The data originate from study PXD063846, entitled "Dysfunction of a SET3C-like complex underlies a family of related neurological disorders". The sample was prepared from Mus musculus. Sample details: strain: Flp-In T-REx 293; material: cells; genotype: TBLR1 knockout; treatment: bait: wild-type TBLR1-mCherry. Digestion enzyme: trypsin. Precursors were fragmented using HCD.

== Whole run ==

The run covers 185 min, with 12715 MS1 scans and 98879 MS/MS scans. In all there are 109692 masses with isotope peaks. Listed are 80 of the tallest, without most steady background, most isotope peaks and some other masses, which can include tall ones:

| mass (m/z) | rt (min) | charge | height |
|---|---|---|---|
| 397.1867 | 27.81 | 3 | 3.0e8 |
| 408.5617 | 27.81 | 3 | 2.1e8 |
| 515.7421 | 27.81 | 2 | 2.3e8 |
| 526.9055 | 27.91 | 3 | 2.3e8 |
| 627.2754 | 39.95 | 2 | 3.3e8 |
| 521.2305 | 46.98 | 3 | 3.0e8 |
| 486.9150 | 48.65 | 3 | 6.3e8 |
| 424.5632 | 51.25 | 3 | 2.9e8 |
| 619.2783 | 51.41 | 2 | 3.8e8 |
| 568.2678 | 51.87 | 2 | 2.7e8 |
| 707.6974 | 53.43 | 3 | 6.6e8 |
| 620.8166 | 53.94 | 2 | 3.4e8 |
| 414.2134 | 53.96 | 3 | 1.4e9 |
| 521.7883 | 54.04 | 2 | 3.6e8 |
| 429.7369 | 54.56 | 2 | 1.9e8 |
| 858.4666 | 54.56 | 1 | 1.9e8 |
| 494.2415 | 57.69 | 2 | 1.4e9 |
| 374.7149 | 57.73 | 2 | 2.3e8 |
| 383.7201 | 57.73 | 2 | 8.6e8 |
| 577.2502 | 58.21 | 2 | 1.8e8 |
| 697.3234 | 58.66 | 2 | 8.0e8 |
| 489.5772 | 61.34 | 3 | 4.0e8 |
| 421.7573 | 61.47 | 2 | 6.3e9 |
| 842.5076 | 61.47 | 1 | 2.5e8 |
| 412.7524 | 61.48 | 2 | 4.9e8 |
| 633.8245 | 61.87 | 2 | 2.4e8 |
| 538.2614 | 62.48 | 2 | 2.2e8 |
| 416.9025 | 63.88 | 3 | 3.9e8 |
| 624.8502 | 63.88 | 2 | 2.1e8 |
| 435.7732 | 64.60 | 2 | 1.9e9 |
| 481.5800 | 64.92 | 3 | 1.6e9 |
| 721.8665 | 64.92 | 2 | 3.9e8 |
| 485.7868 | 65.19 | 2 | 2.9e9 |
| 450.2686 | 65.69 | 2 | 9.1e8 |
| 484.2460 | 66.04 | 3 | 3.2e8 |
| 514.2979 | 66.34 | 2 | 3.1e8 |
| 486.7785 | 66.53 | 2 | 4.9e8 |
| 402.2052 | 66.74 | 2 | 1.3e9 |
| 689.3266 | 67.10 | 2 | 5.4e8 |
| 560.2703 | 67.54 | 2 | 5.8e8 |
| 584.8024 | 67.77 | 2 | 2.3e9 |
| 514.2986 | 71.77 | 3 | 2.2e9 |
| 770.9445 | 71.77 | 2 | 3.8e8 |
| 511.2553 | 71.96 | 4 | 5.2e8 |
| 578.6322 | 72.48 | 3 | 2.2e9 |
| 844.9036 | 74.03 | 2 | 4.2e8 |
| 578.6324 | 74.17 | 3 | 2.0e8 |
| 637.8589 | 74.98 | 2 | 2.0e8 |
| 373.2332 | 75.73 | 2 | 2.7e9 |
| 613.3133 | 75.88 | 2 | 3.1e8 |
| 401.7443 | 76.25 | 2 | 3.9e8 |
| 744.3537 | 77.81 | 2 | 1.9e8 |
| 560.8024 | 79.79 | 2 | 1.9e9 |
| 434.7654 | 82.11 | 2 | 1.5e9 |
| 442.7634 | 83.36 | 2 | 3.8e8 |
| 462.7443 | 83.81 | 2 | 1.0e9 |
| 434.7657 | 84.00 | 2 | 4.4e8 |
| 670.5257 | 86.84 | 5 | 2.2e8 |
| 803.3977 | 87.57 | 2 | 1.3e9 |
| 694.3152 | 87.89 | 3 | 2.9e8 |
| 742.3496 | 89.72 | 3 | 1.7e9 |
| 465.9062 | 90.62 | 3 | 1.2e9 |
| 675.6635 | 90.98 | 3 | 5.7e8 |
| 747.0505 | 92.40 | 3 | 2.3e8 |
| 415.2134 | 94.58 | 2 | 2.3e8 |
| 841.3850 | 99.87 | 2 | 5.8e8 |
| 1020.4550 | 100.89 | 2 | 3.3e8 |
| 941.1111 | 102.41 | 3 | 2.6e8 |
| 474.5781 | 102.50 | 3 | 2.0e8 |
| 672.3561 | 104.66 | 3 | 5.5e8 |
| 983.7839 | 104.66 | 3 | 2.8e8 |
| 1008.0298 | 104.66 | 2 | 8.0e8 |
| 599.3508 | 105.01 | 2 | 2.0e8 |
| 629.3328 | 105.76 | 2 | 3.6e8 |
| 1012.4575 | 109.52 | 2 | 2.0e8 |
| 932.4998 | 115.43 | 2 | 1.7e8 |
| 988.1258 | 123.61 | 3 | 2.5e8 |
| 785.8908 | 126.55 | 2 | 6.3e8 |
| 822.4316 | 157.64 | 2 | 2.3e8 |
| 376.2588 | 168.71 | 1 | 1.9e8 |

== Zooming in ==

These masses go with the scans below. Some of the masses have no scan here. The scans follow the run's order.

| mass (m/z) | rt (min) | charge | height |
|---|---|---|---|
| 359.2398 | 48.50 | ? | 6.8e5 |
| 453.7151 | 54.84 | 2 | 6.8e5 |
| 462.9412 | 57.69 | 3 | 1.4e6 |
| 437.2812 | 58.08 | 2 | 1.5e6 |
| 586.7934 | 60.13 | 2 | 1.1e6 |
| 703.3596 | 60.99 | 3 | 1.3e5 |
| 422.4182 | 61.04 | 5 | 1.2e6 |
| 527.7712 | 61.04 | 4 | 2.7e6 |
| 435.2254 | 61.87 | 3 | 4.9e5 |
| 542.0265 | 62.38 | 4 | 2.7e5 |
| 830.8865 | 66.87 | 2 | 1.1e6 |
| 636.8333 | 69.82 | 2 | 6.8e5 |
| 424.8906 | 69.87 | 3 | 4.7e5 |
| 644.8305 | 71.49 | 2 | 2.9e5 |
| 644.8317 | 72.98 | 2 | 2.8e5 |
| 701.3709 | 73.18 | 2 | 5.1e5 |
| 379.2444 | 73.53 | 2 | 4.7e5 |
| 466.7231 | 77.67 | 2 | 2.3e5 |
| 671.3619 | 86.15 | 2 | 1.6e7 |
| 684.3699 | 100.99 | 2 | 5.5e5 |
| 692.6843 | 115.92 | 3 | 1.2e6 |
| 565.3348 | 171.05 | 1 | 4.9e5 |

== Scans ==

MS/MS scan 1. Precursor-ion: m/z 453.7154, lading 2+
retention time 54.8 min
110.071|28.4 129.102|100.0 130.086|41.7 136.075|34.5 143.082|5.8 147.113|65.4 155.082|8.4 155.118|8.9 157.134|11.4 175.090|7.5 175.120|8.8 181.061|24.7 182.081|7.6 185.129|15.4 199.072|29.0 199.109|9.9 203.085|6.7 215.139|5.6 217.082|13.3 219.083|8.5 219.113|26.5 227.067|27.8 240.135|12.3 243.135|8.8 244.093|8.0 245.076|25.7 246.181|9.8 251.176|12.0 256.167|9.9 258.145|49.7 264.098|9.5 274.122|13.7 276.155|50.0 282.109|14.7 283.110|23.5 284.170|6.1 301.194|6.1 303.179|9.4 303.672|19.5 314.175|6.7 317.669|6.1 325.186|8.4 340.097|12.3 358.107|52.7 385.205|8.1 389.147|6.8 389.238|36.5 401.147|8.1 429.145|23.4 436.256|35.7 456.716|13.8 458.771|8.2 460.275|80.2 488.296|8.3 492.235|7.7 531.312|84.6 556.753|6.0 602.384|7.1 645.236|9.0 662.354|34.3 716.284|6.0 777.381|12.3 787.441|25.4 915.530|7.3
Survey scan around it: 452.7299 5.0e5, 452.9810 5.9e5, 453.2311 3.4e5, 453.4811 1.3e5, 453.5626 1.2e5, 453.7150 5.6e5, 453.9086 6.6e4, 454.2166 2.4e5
Call: EDMAALEK - secure
Ions assigned: y1-H2O at 129.102 | y1-NH3 at 130.086 | int. AA at 143.082 | y1 at 147.113 | int. AL-CO at 157.134 | int. MA-CO at 175.090 | int. AL at 185.129 | int. MA at 203.085 | int. LE-CO at 215.139 | a2 at 217.082 | b2-H2O at 227.067 | int. LE at 243.135 | b2 at 245.076 | int. AAL at 256.167 | y2-H2O at 258.145 | int. MAA at 274.122 | y2 at 276.155 | b3-H2O at 358.107 | int. AALE at 385.205 | int. DMAA at 389.147 | y3 at 389.238 | b4-H2O at 429.145 | y4 at 460.275 | y5 at 531.312 | y6 at 662.354 | y7 at 777.381

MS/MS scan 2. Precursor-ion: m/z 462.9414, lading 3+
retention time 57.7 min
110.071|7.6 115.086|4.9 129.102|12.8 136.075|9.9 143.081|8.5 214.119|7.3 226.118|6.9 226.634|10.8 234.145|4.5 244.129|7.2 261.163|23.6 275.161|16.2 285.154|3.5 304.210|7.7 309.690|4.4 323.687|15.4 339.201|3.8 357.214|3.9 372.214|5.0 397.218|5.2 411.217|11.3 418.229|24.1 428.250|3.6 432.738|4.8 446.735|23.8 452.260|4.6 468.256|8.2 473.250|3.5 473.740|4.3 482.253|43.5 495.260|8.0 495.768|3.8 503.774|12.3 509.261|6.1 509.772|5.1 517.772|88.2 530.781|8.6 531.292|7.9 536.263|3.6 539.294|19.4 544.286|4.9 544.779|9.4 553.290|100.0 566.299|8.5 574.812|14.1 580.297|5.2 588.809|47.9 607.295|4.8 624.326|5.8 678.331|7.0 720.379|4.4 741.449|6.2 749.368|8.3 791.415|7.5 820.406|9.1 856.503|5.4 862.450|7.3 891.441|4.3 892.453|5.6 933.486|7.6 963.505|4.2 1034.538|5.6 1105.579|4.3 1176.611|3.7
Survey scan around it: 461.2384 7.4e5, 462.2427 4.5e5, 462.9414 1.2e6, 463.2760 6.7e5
Call: PTRPPPPLIPSSK - probable
Ions assigned: y1-H2O at 129.102 | b4²⁺ at 226.634 | y2 at 234.145 | b5²⁺ at 275.161 | b6²⁺ at 323.687 | b7²⁺ at 372.214 | y4 at 418.229 | b4 at 452.260 | y7 at 741.449 | b8 at 856.503

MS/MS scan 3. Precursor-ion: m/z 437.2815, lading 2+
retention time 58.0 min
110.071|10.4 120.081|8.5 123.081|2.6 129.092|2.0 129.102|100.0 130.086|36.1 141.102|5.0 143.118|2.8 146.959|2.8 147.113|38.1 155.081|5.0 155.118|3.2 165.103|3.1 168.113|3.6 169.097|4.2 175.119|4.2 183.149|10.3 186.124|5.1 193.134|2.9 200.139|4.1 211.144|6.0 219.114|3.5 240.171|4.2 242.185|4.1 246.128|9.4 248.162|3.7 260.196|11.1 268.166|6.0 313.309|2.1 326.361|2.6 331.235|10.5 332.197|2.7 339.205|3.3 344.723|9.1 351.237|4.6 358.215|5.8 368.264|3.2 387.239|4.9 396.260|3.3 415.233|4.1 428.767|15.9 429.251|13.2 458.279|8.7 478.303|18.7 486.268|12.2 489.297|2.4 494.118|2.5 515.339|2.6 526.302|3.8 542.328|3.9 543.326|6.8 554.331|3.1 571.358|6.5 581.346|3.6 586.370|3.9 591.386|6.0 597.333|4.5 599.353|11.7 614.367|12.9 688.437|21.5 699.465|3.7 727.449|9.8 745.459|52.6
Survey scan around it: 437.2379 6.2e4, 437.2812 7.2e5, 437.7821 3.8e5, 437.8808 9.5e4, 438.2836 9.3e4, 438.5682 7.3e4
Call: KGPIFALK - secure
Ions assigned: immonium F at 120.081 | y1-H2O at 129.102 | y1-NH3 at 130.086 | y1 at 147.113 | int. GP at 155.081 | b2-H2O at 168.113 | b2-NH3 at 169.097 | int. PI-CO at 183.149 | b2 at 186.124 | int. PI at 211.144 | int. FA at 219.114 | y2-H2O at 242.185 | y2 at 260.196 | int. GPI at 268.166 | y3 at 331.235 | int. IFA at 332.197 | y6²⁺ at 344.723 | a4 at 368.264 | b4 at 396.260 | int. GPIF at 415.233 | precursor-NH3²⁺ at 428.767 | int. PIFA at 429.251 | y4 at 478.303 | b5-NH3 at 526.302 | b5 at 543.326 | a6 at 586.370 | y5 at 591.386 | b6-NH3 at 597.333 | b6 at 614.367 | y6 at 688.437 | b7 at 727.449 | y7 at 745.459

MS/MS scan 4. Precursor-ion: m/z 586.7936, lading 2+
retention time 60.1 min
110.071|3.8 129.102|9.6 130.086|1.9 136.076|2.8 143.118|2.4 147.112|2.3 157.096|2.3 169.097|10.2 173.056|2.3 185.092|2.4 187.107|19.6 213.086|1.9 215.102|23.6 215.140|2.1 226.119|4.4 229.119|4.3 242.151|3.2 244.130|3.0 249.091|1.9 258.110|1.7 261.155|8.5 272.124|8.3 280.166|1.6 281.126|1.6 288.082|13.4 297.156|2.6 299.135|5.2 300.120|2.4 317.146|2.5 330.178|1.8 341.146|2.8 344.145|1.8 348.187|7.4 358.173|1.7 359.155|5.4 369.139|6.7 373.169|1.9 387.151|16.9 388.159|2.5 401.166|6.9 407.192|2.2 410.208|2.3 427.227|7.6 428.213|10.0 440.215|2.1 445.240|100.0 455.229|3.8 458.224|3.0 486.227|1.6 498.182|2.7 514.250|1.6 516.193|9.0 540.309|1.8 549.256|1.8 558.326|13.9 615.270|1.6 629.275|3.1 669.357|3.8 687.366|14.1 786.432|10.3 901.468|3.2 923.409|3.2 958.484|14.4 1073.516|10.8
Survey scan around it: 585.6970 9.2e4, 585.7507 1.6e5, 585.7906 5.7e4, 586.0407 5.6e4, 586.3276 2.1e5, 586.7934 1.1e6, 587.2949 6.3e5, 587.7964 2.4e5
Call: VDGDVEIPSNK - secure
Ions assigned: y1-H2O at 129.102 | y1-NH3 at 130.086 | y1 at 147.112 | int. PS-CO at 157.096 | int. DG at 173.056 | int. PS at 185.092 | a2 at 187.107 | b2 at 215.102 | int. VE at 229.119 | a3 at 244.130 | y2 at 261.155 | b3 at 272.124 | int. PSN-H2O at 281.126 | int. DGD at 288.082 | int. PSN at 299.135 | y3-H2O at 330.178 | int. DVE at 344.145 | y3 at 348.187 | a4 at 359.155 | b4-H2O at 369.139 | b4 at 387.151 | int. GDVE at 401.166 | y4-H2O at 427.227 | y4-NH3 at 428.213 | y4 at 445.240 | y5-H2O at 540.309 | y5 at 558.326 | y6-H2O at 669.357 | y6 at 687.366 | y7 at 786.432 | y8 at 901.468 | y9 at 958.484 | y10 at 1073.516

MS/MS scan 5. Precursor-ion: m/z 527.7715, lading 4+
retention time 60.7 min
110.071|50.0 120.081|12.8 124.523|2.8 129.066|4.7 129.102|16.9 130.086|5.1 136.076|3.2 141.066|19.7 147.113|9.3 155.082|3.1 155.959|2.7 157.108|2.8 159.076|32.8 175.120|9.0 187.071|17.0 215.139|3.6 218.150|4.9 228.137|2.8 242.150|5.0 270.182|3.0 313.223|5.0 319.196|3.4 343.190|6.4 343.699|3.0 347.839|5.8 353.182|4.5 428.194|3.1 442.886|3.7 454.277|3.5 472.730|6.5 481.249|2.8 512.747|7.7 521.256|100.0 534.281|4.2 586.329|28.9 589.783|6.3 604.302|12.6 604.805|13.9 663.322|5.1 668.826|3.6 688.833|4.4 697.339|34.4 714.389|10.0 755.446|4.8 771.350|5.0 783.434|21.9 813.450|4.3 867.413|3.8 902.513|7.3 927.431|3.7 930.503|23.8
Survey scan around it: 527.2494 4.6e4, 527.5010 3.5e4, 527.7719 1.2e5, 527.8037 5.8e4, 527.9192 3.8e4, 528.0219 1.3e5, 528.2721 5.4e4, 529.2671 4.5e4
Call: RPSLLSEFHPGSDRPQER - probable
Ions assigned: immonium H at 110.071 | immonium F at 120.081 | int. PG at 155.082 | y1-H2O at 157.108 | y1 at 175.120 | y5²⁺ at 343.190 | y9³⁺ at 347.839 | b4 at 454.277 | y8²⁺ at 472.730 | y9-NH3²⁺ at 512.747 | y9²⁺ at 521.256 | b9²⁺ at 534.281 | y10²⁺ at 589.783 | y11²⁺ at 663.322 | y13²⁺ at 771.350 | b7 at 783.434 | a8 at 902.513 | y8-NH3 at 927.431 | b8 at 930.503

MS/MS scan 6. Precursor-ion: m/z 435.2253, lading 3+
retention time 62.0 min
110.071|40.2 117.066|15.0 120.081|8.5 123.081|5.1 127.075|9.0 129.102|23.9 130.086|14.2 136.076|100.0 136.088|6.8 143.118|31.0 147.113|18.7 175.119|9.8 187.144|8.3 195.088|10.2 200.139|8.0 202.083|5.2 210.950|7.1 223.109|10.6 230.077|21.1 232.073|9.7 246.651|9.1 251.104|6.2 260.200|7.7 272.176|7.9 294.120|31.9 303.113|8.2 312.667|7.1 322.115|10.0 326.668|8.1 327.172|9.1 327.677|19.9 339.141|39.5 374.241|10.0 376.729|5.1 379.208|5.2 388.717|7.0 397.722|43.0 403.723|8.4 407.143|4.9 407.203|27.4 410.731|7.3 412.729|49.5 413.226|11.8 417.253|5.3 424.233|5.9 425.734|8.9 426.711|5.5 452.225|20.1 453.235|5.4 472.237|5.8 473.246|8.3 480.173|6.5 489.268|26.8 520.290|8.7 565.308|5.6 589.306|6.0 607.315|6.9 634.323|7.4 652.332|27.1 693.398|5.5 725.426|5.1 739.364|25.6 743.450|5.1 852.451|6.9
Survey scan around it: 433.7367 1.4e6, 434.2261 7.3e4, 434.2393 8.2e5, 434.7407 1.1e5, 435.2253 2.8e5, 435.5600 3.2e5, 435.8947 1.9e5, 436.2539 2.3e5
Call: [Carbamidomethyl]-SGHILSYDNIK - favoured
Ions assigned: immonium H at 110.071 | a1 at 117.066 | y1-H2O at 129.102 | y1-NH3 at 130.086 | immonium Y at 136.076 | y1 at 147.113 | int. GH at 195.088 | b2 at 202.083 | int. SY-CO at 223.109 | int. DN at 230.077 | int. SY at 251.104 | y2 at 260.200 | b6²⁺ at 326.668 | b3 at 339.141 | y3 at 374.241 | a4 at 424.233 | b4 at 452.225 | y4-NH3 at 472.237 | int. SYDN at 480.173 | y4 at 489.268 | b5 at 565.308 | b6-H2O at 634.323 | b6 at 652.332 | y6 at 739.364 | y7 at 852.451

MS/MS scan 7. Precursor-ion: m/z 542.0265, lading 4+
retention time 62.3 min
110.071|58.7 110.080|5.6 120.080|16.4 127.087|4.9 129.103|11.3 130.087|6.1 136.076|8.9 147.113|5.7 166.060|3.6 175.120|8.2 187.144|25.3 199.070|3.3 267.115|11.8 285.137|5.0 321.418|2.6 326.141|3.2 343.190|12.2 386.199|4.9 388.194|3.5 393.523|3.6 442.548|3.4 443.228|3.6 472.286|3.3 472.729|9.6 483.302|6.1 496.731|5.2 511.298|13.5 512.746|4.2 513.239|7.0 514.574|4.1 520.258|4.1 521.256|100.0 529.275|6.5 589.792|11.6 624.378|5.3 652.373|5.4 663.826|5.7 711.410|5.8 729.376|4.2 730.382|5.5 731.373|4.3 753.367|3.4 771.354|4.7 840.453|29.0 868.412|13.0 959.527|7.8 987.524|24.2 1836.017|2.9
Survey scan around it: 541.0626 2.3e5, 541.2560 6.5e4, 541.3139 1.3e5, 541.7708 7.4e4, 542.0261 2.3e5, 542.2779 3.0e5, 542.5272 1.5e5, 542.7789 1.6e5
Against scan 5, this peptide measures about 57.02 Da heavier. Recurring here: that scan's y1, y5²⁺, y8²⁺, y9²⁺, y10²⁺ and y13²⁺. Moved by the same mass: that scan's b4 to 511.298, b7 to 840.453, b8 to 987.524.
Call: [Carbamidomethyl]-RPSLLSEFHPGSDRPQER - uncertain
Ions assigned: immonium H at 110.071 | immonium F at 120.080 | y1 at 175.120 | int. FH at 285.137 | y5²⁺ at 343.190 | y10³⁺ at 393.523 | y11³⁺ at 442.548 | y8²⁺ at 472.729 | a4 at 483.302 | b4 at 511.298 | y9-NH3²⁺ at 512.746 | int. PGSDR at 513.239 | y13³⁺ at 514.574 | y9²⁺ at 521.256 | y4 at 529.275 | y10²⁺ at 589.792 | b5 at 624.378 | b6 at 711.410 | y13²⁺ at 771.354 | b7 at 840.453 | a8 at 959.527 | b8 at 987.524

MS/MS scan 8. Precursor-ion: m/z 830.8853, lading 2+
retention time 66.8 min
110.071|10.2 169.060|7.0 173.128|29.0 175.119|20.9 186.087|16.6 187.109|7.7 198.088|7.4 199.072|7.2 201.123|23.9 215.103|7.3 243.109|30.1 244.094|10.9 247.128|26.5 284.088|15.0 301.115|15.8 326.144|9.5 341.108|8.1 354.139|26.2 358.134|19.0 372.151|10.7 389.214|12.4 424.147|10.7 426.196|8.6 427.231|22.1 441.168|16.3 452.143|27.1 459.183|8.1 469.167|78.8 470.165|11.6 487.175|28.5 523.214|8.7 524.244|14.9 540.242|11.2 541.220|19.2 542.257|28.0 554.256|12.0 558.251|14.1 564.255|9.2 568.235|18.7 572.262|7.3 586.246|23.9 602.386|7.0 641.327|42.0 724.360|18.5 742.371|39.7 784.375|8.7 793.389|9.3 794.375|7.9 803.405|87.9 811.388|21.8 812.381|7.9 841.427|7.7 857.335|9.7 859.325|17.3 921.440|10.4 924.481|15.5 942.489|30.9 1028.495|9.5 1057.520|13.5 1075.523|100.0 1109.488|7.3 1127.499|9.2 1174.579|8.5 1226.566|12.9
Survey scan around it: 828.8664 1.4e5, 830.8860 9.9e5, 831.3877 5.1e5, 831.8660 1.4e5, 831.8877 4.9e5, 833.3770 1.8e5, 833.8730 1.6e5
Call: EGGQDVPSNKDVTSLD - probable
Ions assigned: b2-H2O at 169.060 | int. GGQ at 243.109 | b3 at 244.094 | y2 at 247.128 | int. GQD at 301.115 | b4-H2O at 354.139 | int. GGQD at 358.134 | b4 at 372.151 | int. PSNK at 427.231 | a5 at 459.183 | b5-H2O at 469.167 | b5 at 487.175 | int. PSNKD at 542.257 | a6 at 558.251 | b11²⁺ at 564.255 | b6-H2O at 568.235 | b6 at 586.246 | int. PSNKDV at 641.327 | y10-H2O at 1057.520 | y10 at 1075.523 | b11-H2O at 1109.488 | b11 at 1127.499 | y11 at 1174.579 | b12 at 1226.566

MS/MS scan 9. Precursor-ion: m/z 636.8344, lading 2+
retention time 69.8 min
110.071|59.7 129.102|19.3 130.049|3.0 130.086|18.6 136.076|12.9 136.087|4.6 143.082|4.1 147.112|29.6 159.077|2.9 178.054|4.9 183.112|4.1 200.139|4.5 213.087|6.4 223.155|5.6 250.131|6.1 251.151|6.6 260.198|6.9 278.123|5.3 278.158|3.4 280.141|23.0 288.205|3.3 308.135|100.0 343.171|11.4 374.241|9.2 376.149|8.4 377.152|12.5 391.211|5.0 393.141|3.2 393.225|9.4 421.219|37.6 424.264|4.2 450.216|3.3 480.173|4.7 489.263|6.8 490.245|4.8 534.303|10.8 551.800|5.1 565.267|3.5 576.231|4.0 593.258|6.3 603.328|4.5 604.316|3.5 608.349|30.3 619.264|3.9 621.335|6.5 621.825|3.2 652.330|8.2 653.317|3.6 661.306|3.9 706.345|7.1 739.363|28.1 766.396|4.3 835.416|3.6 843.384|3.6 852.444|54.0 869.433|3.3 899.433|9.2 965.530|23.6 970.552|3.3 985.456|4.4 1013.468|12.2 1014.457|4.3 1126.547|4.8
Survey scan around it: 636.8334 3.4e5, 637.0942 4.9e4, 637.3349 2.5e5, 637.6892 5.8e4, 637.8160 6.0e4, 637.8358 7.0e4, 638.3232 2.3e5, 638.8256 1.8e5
Call: [Delta:H(2)C(2)]-SGHILSYDNIK - probable
Ions assigned: immonium H at 110.071 | y1-H2O at 129.102 | y1-NH3 at 130.086 | immonium Y at 136.076 | a2 at 143.082 | y1 at 147.112 | int. HI-CO at 223.155 | int. HI at 251.151 | y2 at 260.198 | a3 at 280.141 | b3 at 308.135 | y3 at 374.241 | int. YDN at 393.141 | a4 at 393.225 | b4 at 421.219 | b8²⁺ at 450.216 | int. SYDN at 480.173 | y4 at 489.263 | b5 at 534.303 | y9²⁺ at 551.800 | b6-H2O at 603.328 | b6 at 621.335 | y5 at 652.330 | y6 at 739.363 | y7-NH3 at 835.416 | y7 at 852.444 | b8 at 899.433 | y8 at 965.530 | b9 at 1013.468 | b10 at 1126.547

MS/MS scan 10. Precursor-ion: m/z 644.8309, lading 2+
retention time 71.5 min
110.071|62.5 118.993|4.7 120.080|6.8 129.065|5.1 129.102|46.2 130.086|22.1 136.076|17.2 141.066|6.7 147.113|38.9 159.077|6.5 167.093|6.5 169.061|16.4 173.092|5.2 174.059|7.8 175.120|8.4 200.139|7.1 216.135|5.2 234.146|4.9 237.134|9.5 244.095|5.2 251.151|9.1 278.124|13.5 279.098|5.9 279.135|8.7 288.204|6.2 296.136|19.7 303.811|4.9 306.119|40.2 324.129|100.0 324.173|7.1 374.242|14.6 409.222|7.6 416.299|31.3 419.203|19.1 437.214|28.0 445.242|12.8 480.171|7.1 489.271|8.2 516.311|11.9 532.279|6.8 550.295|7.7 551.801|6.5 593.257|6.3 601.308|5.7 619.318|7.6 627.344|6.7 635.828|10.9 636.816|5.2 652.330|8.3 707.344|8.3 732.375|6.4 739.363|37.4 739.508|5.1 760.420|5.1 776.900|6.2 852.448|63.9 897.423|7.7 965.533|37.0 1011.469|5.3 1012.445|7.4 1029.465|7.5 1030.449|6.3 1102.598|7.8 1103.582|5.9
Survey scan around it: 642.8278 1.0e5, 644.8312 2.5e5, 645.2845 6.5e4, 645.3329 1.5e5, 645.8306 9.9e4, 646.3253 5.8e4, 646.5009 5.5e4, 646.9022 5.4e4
Relative to scan 9, this peptide measures about 15.99 Da heavier. Recurring here: that scan's y1, y3, y4, y5, y6, y7, y8 and y9²⁺. Shifted by that mass: that scan's b3 to 324.129, b4 to 437.214, b5 to 550.295, b9 to 1029.465.
Call: [Acetyl]-SGHILSYDNIK - probable
Ions assigned: immonium H at 110.071 | y1-H2O at 129.102 | y1-NH3 at 130.086 | immonium Y at 136.076 | y1 at 147.113 | a2 at 159.077 | b2-H2O at 169.061 | int. HI at 251.151 | int. YD at 279.098 | a3 at 296.136 | b3-H2O at 306.119 | b3 at 324.129 | y3 at 374.242 | a4 at 409.222 | b4-H2O at 419.203 | b4 at 437.214 | int. SYDN at 480.171 | y4 at 489.271 | b5-H2O at 532.279 | b5 at 550.295 | y9²⁺ at 551.801 | b6-H2O at 619.318 | precursor-H2O²⁺ at 635.828 | y5 at 652.330 | y6 at 739.363 | y7 at 852.448 | b8-H2O at 897.423 | y8 at 965.533 | b9-H2O at 1011.469 | b9-NH3 at 1012.445 | b9 at 1029.465 | y9 at 1102.598

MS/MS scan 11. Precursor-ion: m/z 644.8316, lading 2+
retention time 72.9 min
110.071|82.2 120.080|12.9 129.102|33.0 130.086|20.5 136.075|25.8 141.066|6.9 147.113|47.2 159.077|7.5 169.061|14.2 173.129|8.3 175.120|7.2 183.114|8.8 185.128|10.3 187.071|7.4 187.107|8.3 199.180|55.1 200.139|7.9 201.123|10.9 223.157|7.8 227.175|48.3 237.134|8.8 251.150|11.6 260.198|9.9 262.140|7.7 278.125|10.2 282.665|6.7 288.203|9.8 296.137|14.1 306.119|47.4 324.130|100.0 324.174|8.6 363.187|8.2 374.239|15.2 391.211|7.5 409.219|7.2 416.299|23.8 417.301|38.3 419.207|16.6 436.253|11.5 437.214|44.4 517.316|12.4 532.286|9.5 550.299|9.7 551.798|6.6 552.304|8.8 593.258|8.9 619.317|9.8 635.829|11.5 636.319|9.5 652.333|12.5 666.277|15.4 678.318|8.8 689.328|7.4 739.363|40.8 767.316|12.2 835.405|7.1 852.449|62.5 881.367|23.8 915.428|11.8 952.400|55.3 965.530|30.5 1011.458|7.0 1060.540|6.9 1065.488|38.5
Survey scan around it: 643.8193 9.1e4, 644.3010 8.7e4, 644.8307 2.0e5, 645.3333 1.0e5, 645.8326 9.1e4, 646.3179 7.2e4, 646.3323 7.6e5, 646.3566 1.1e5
The same precursor as scan 10. Shared peaks include that scan's b5, y1, y3, y5, y6, y7, y8 and y9²⁺.
Call: [Acetyl]-SGHILSYDNIK - probable
Ions assigned: immonium H at 110.071 | y1-H2O at 129.102 | y1-NH3 at 130.086 | immonium Y at 136.075 | y1 at 147.113 | a2 at 159.077 | b2-H2O at 169.061 | int. LS-CO at 173.129 | int. LS-H2O at 183.114 | b2 at 187.071 | int. IL-CO at 199.180 | int. LS at 201.123 | int. HI-CO at 223.157 | int. IL at 227.175 | int. HI at 251.150 | y2 at 260.198 | a3 at 296.137 | b3-H2O at 306.119 | b3 at 324.130 | y3 at 374.239 | a4 at 409.219 | b4-H2O at 419.207 | b4 at 437.214 | b5-H2O at 532.286 | b5 at 550.299 | y9²⁺ at 551.798 | y9²⁺ isotope at 552.304 | b6-H2O at 619.317 | precursor-H2O²⁺ at 635.829 | precursor-NH3²⁺ at 636.319 | y5 at 652.333 | y6 at 739.363 | y7 at 852.449 | b8 at 915.428 | y8 at 965.530 | b9-H2O at 1011.458

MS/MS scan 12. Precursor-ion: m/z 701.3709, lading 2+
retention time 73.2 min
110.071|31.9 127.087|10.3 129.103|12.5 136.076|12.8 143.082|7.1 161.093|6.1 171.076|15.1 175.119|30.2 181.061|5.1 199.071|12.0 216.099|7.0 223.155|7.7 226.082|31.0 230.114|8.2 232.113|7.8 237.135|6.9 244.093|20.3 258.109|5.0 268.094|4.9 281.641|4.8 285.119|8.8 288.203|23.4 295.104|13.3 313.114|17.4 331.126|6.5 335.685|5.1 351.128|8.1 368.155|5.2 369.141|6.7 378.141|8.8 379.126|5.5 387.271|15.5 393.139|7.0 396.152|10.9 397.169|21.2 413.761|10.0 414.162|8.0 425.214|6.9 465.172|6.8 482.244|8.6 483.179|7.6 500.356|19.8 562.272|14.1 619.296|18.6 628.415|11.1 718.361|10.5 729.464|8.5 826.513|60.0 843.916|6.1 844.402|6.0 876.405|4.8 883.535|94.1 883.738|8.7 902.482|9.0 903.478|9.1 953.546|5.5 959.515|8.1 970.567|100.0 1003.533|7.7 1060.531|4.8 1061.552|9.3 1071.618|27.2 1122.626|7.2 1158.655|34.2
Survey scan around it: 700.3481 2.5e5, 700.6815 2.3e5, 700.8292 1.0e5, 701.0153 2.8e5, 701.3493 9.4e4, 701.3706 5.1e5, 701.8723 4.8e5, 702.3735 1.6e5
Call: ENSTSGPTQLVLR - secure
Ions assigned: y1 at 175.119 | a2 at 216.099 | b2-H2O at 226.082 | int. TQ at 230.114 | b2 at 244.093 | y2 at 288.203 | b3-H2O at 313.114 | b3 at 331.126 | y3 at 387.271 | y7²⁺ at 413.761 | b4-H2O at 414.162 | y4 at 500.356 | y5 at 628.415 | y6 at 729.464 | y7 at 826.513 | y8 at 883.535 | y9-NH3 at 953.546 | y9 at 970.567 | y10 at 1071.618 | y11 at 1158.655

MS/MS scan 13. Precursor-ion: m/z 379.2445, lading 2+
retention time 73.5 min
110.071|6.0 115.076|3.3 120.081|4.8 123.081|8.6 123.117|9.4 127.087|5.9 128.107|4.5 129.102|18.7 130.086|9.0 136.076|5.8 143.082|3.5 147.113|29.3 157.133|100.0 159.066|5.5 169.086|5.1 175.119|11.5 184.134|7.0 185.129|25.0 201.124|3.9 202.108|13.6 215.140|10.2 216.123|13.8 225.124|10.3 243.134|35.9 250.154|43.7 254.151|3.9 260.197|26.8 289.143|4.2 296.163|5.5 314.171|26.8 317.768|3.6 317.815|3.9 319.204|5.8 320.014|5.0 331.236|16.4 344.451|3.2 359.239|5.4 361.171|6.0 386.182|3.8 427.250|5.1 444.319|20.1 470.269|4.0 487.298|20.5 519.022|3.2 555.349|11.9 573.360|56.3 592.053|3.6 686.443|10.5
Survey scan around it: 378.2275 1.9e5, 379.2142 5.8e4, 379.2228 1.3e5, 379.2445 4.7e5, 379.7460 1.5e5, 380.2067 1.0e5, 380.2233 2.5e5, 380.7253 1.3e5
Call: ALELALK - secure
Ions assigned: y1-H2O at 129.102 | y1-NH3 at 130.086 | y1 at 147.113 | a2 at 157.133 | b2 at 185.129 | int. LE-CO at 215.140 | int. LE-H2O at 225.124 | int. LE at 243.134 | y2 at 260.197 | b3-H2O at 296.163 | b3 at 314.171 | y3 at 331.236 | b4 at 427.250 | y4 at 444.319 | y5-H2O at 555.349 | y5 at 573.360 | y6 at 686.443

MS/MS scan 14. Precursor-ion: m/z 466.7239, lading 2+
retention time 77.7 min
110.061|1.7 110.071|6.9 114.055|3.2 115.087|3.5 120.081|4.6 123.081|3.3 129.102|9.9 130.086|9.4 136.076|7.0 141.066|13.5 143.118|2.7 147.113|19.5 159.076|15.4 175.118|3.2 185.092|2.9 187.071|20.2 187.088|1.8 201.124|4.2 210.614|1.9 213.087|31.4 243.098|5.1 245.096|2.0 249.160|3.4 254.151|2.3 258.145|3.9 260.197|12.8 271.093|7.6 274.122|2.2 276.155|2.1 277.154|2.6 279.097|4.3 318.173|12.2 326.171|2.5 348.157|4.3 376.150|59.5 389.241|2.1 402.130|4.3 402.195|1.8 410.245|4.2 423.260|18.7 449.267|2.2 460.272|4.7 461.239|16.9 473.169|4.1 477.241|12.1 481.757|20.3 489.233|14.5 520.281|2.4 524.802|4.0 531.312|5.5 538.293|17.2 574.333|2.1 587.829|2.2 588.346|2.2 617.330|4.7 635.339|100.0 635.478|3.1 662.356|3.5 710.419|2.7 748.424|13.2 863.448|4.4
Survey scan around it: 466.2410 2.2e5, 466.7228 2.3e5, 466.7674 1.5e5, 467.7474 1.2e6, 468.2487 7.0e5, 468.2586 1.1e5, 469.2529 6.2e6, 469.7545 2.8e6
Call: [Delta:H(2)C(2)]-EDMAALEK - uncertain
Ions assigned: y1-H2O at 129.102 | y1-NH3 at 130.086 | y1 at 147.113 | a2 at 243.098 | y2-H2O at 258.145 | b2 at 271.093 | y2 at 276.155 | y3 at 389.241 | b3 at 402.130 | y4 at 460.272 | b4 at 473.169 | y5 at 531.312 | y6 at 662.356

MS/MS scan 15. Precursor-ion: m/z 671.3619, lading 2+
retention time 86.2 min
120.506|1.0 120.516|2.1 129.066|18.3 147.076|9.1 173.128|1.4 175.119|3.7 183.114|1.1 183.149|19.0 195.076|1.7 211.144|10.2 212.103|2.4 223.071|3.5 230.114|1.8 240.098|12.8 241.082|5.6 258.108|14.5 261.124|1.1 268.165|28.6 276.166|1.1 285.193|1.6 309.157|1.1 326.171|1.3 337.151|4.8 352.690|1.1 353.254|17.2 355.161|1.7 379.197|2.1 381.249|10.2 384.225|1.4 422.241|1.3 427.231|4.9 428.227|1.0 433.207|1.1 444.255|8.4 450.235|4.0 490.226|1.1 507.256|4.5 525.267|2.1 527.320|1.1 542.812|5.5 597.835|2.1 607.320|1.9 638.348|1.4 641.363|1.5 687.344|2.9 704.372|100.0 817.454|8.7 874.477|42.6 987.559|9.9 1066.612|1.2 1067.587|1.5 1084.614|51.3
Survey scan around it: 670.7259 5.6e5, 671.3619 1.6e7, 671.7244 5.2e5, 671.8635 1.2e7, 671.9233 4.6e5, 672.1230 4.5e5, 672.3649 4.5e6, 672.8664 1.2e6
Call: EQPLGLPYPATR - secure
Ions assigned: y1 at 175.119 | int. PL-CO at 183.149 | int. PL at 211.144 | a2 at 230.114 | b2-H2O at 240.098 | b2-NH3 at 241.082 | b2 at 258.108 | int. PY at 261.124 | int. PLG at 268.165 | y2 at 276.166 | b3-H2O at 337.151 | y6²⁺ at 352.690 | b3 at 355.161 | int. PLGL at 381.249 | y4-NH3 at 427.231 | int. YPAT at 433.207 | y4 at 444.255 | b4-H2O at 450.235 | b5-H2O at 507.256 | b5 at 525.267 | y10²⁺ at 542.812 | y11-H2O²⁺ at 597.835 | y5 at 607.320 | b6 at 638.348 | int. PLGLPY at 641.363 | y6-NH3 at 687.344 | y6 at 704.372 | y7 at 817.454 | y8 at 874.477 | y9 at 987.559 | y10-H2O at 1066.612 | y10-NH3 at 1067.587 | y10 at 1084.614

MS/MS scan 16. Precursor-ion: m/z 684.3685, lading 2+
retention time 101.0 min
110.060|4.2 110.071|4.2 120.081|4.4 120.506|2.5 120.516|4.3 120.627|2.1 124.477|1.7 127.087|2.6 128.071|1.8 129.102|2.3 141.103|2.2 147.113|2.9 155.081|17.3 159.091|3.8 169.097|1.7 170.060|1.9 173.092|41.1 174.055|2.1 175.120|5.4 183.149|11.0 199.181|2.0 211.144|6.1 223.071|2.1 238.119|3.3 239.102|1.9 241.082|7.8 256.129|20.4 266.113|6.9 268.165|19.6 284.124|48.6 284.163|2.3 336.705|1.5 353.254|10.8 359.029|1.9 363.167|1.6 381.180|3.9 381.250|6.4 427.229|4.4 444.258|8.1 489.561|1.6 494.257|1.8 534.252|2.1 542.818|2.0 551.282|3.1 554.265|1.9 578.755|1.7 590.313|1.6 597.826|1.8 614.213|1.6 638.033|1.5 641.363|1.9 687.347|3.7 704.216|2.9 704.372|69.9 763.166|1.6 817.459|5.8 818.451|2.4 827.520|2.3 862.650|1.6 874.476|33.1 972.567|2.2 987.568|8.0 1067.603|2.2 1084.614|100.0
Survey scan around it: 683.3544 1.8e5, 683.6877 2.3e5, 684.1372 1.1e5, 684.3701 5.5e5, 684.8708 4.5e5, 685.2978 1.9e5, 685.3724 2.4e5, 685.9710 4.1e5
Compared with scan 15, this peptide measures about 26.01 Da heavier. The peaks in common include that scan's y1, y4, y6, y7, y8, y9, y10 and y10²⁺. Shifted by that mass: scan 15's b2 to 284.124, b3 to 381.180, b5 to 551.282.
Call: [Delta:H(2)C(2)]-EQPLGLPYPATR - probable
Ions assigned: a1 at 128.071 | int. PA-CO at 141.103 | int. AT-H2O at 155.081 | int. PA at 169.097 | int. AT at 173.092 | y1 at 175.120 | int. PL-CO at 183.149 | int. PL at 211.144 | a2 at 256.129 | b2-H2O at 266.113 | int. PLG at 268.165 | b2 at 284.124 | b3-H2O at 363.167 | b3 at 381.180 | int. PLGL at 381.250 | y4-NH3 at 427.229 | y4 at 444.258 | b4 at 494.257 | b5-NH3 at 534.252 | y10²⁺ at 542.818 | b5 at 551.282 | y11-H2O²⁺ at 597.826 | int. PLGLPY at 641.363 | y6-NH3 at 687.347 | y6 at 704.372 | y7 at 817.459 | y8 at 874.476 | y9 at 987.568 | y10-NH3 at 1067.603 | y10 at 1084.614

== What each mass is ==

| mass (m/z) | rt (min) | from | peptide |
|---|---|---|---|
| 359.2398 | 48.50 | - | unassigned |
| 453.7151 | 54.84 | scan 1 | EDMAALEK |
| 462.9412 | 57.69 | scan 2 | PTRPPPPLIPSSK |
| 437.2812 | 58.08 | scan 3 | KGPIFALK |
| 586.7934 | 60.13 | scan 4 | VDGDVEIPSNK |
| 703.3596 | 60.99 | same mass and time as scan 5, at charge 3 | RPSLLSEFHPGSDRPQER |
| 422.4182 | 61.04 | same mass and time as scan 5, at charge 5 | RPSLLSEFHPGSDRPQER |
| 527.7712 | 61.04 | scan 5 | RPSLLSEFHPGSDRPQER |
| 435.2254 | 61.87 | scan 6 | [Carbamidomethyl]-SGHILSYDNIK (uncertain) |
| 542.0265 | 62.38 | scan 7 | [Carbamidomethyl]-RPSLLSEFHPGSDRPQER (uncertain) |
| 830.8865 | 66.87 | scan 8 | EGGQDVPSNKDVTSLD |
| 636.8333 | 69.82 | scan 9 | [Delta:H(2)C(2)]-SGHILSYDNIK |
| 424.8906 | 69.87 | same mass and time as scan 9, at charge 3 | [Delta:H(2)C(2)]-SGHILSYDNIK |
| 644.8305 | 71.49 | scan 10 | [Acetyl]-SGHILSYDNIK |
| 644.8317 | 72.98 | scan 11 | [Acetyl]-SGHILSYDNIK |
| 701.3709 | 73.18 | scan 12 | ENSTSGPTQLVLR |
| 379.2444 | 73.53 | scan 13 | ALELALK |
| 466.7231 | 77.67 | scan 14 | [Delta:H(2)C(2)]-EDMAALEK (only a guess) |
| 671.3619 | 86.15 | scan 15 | EQPLGLPYPATR |
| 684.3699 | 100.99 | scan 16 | [Delta:H(2)C(2)]-EQPLGLPYPATR |
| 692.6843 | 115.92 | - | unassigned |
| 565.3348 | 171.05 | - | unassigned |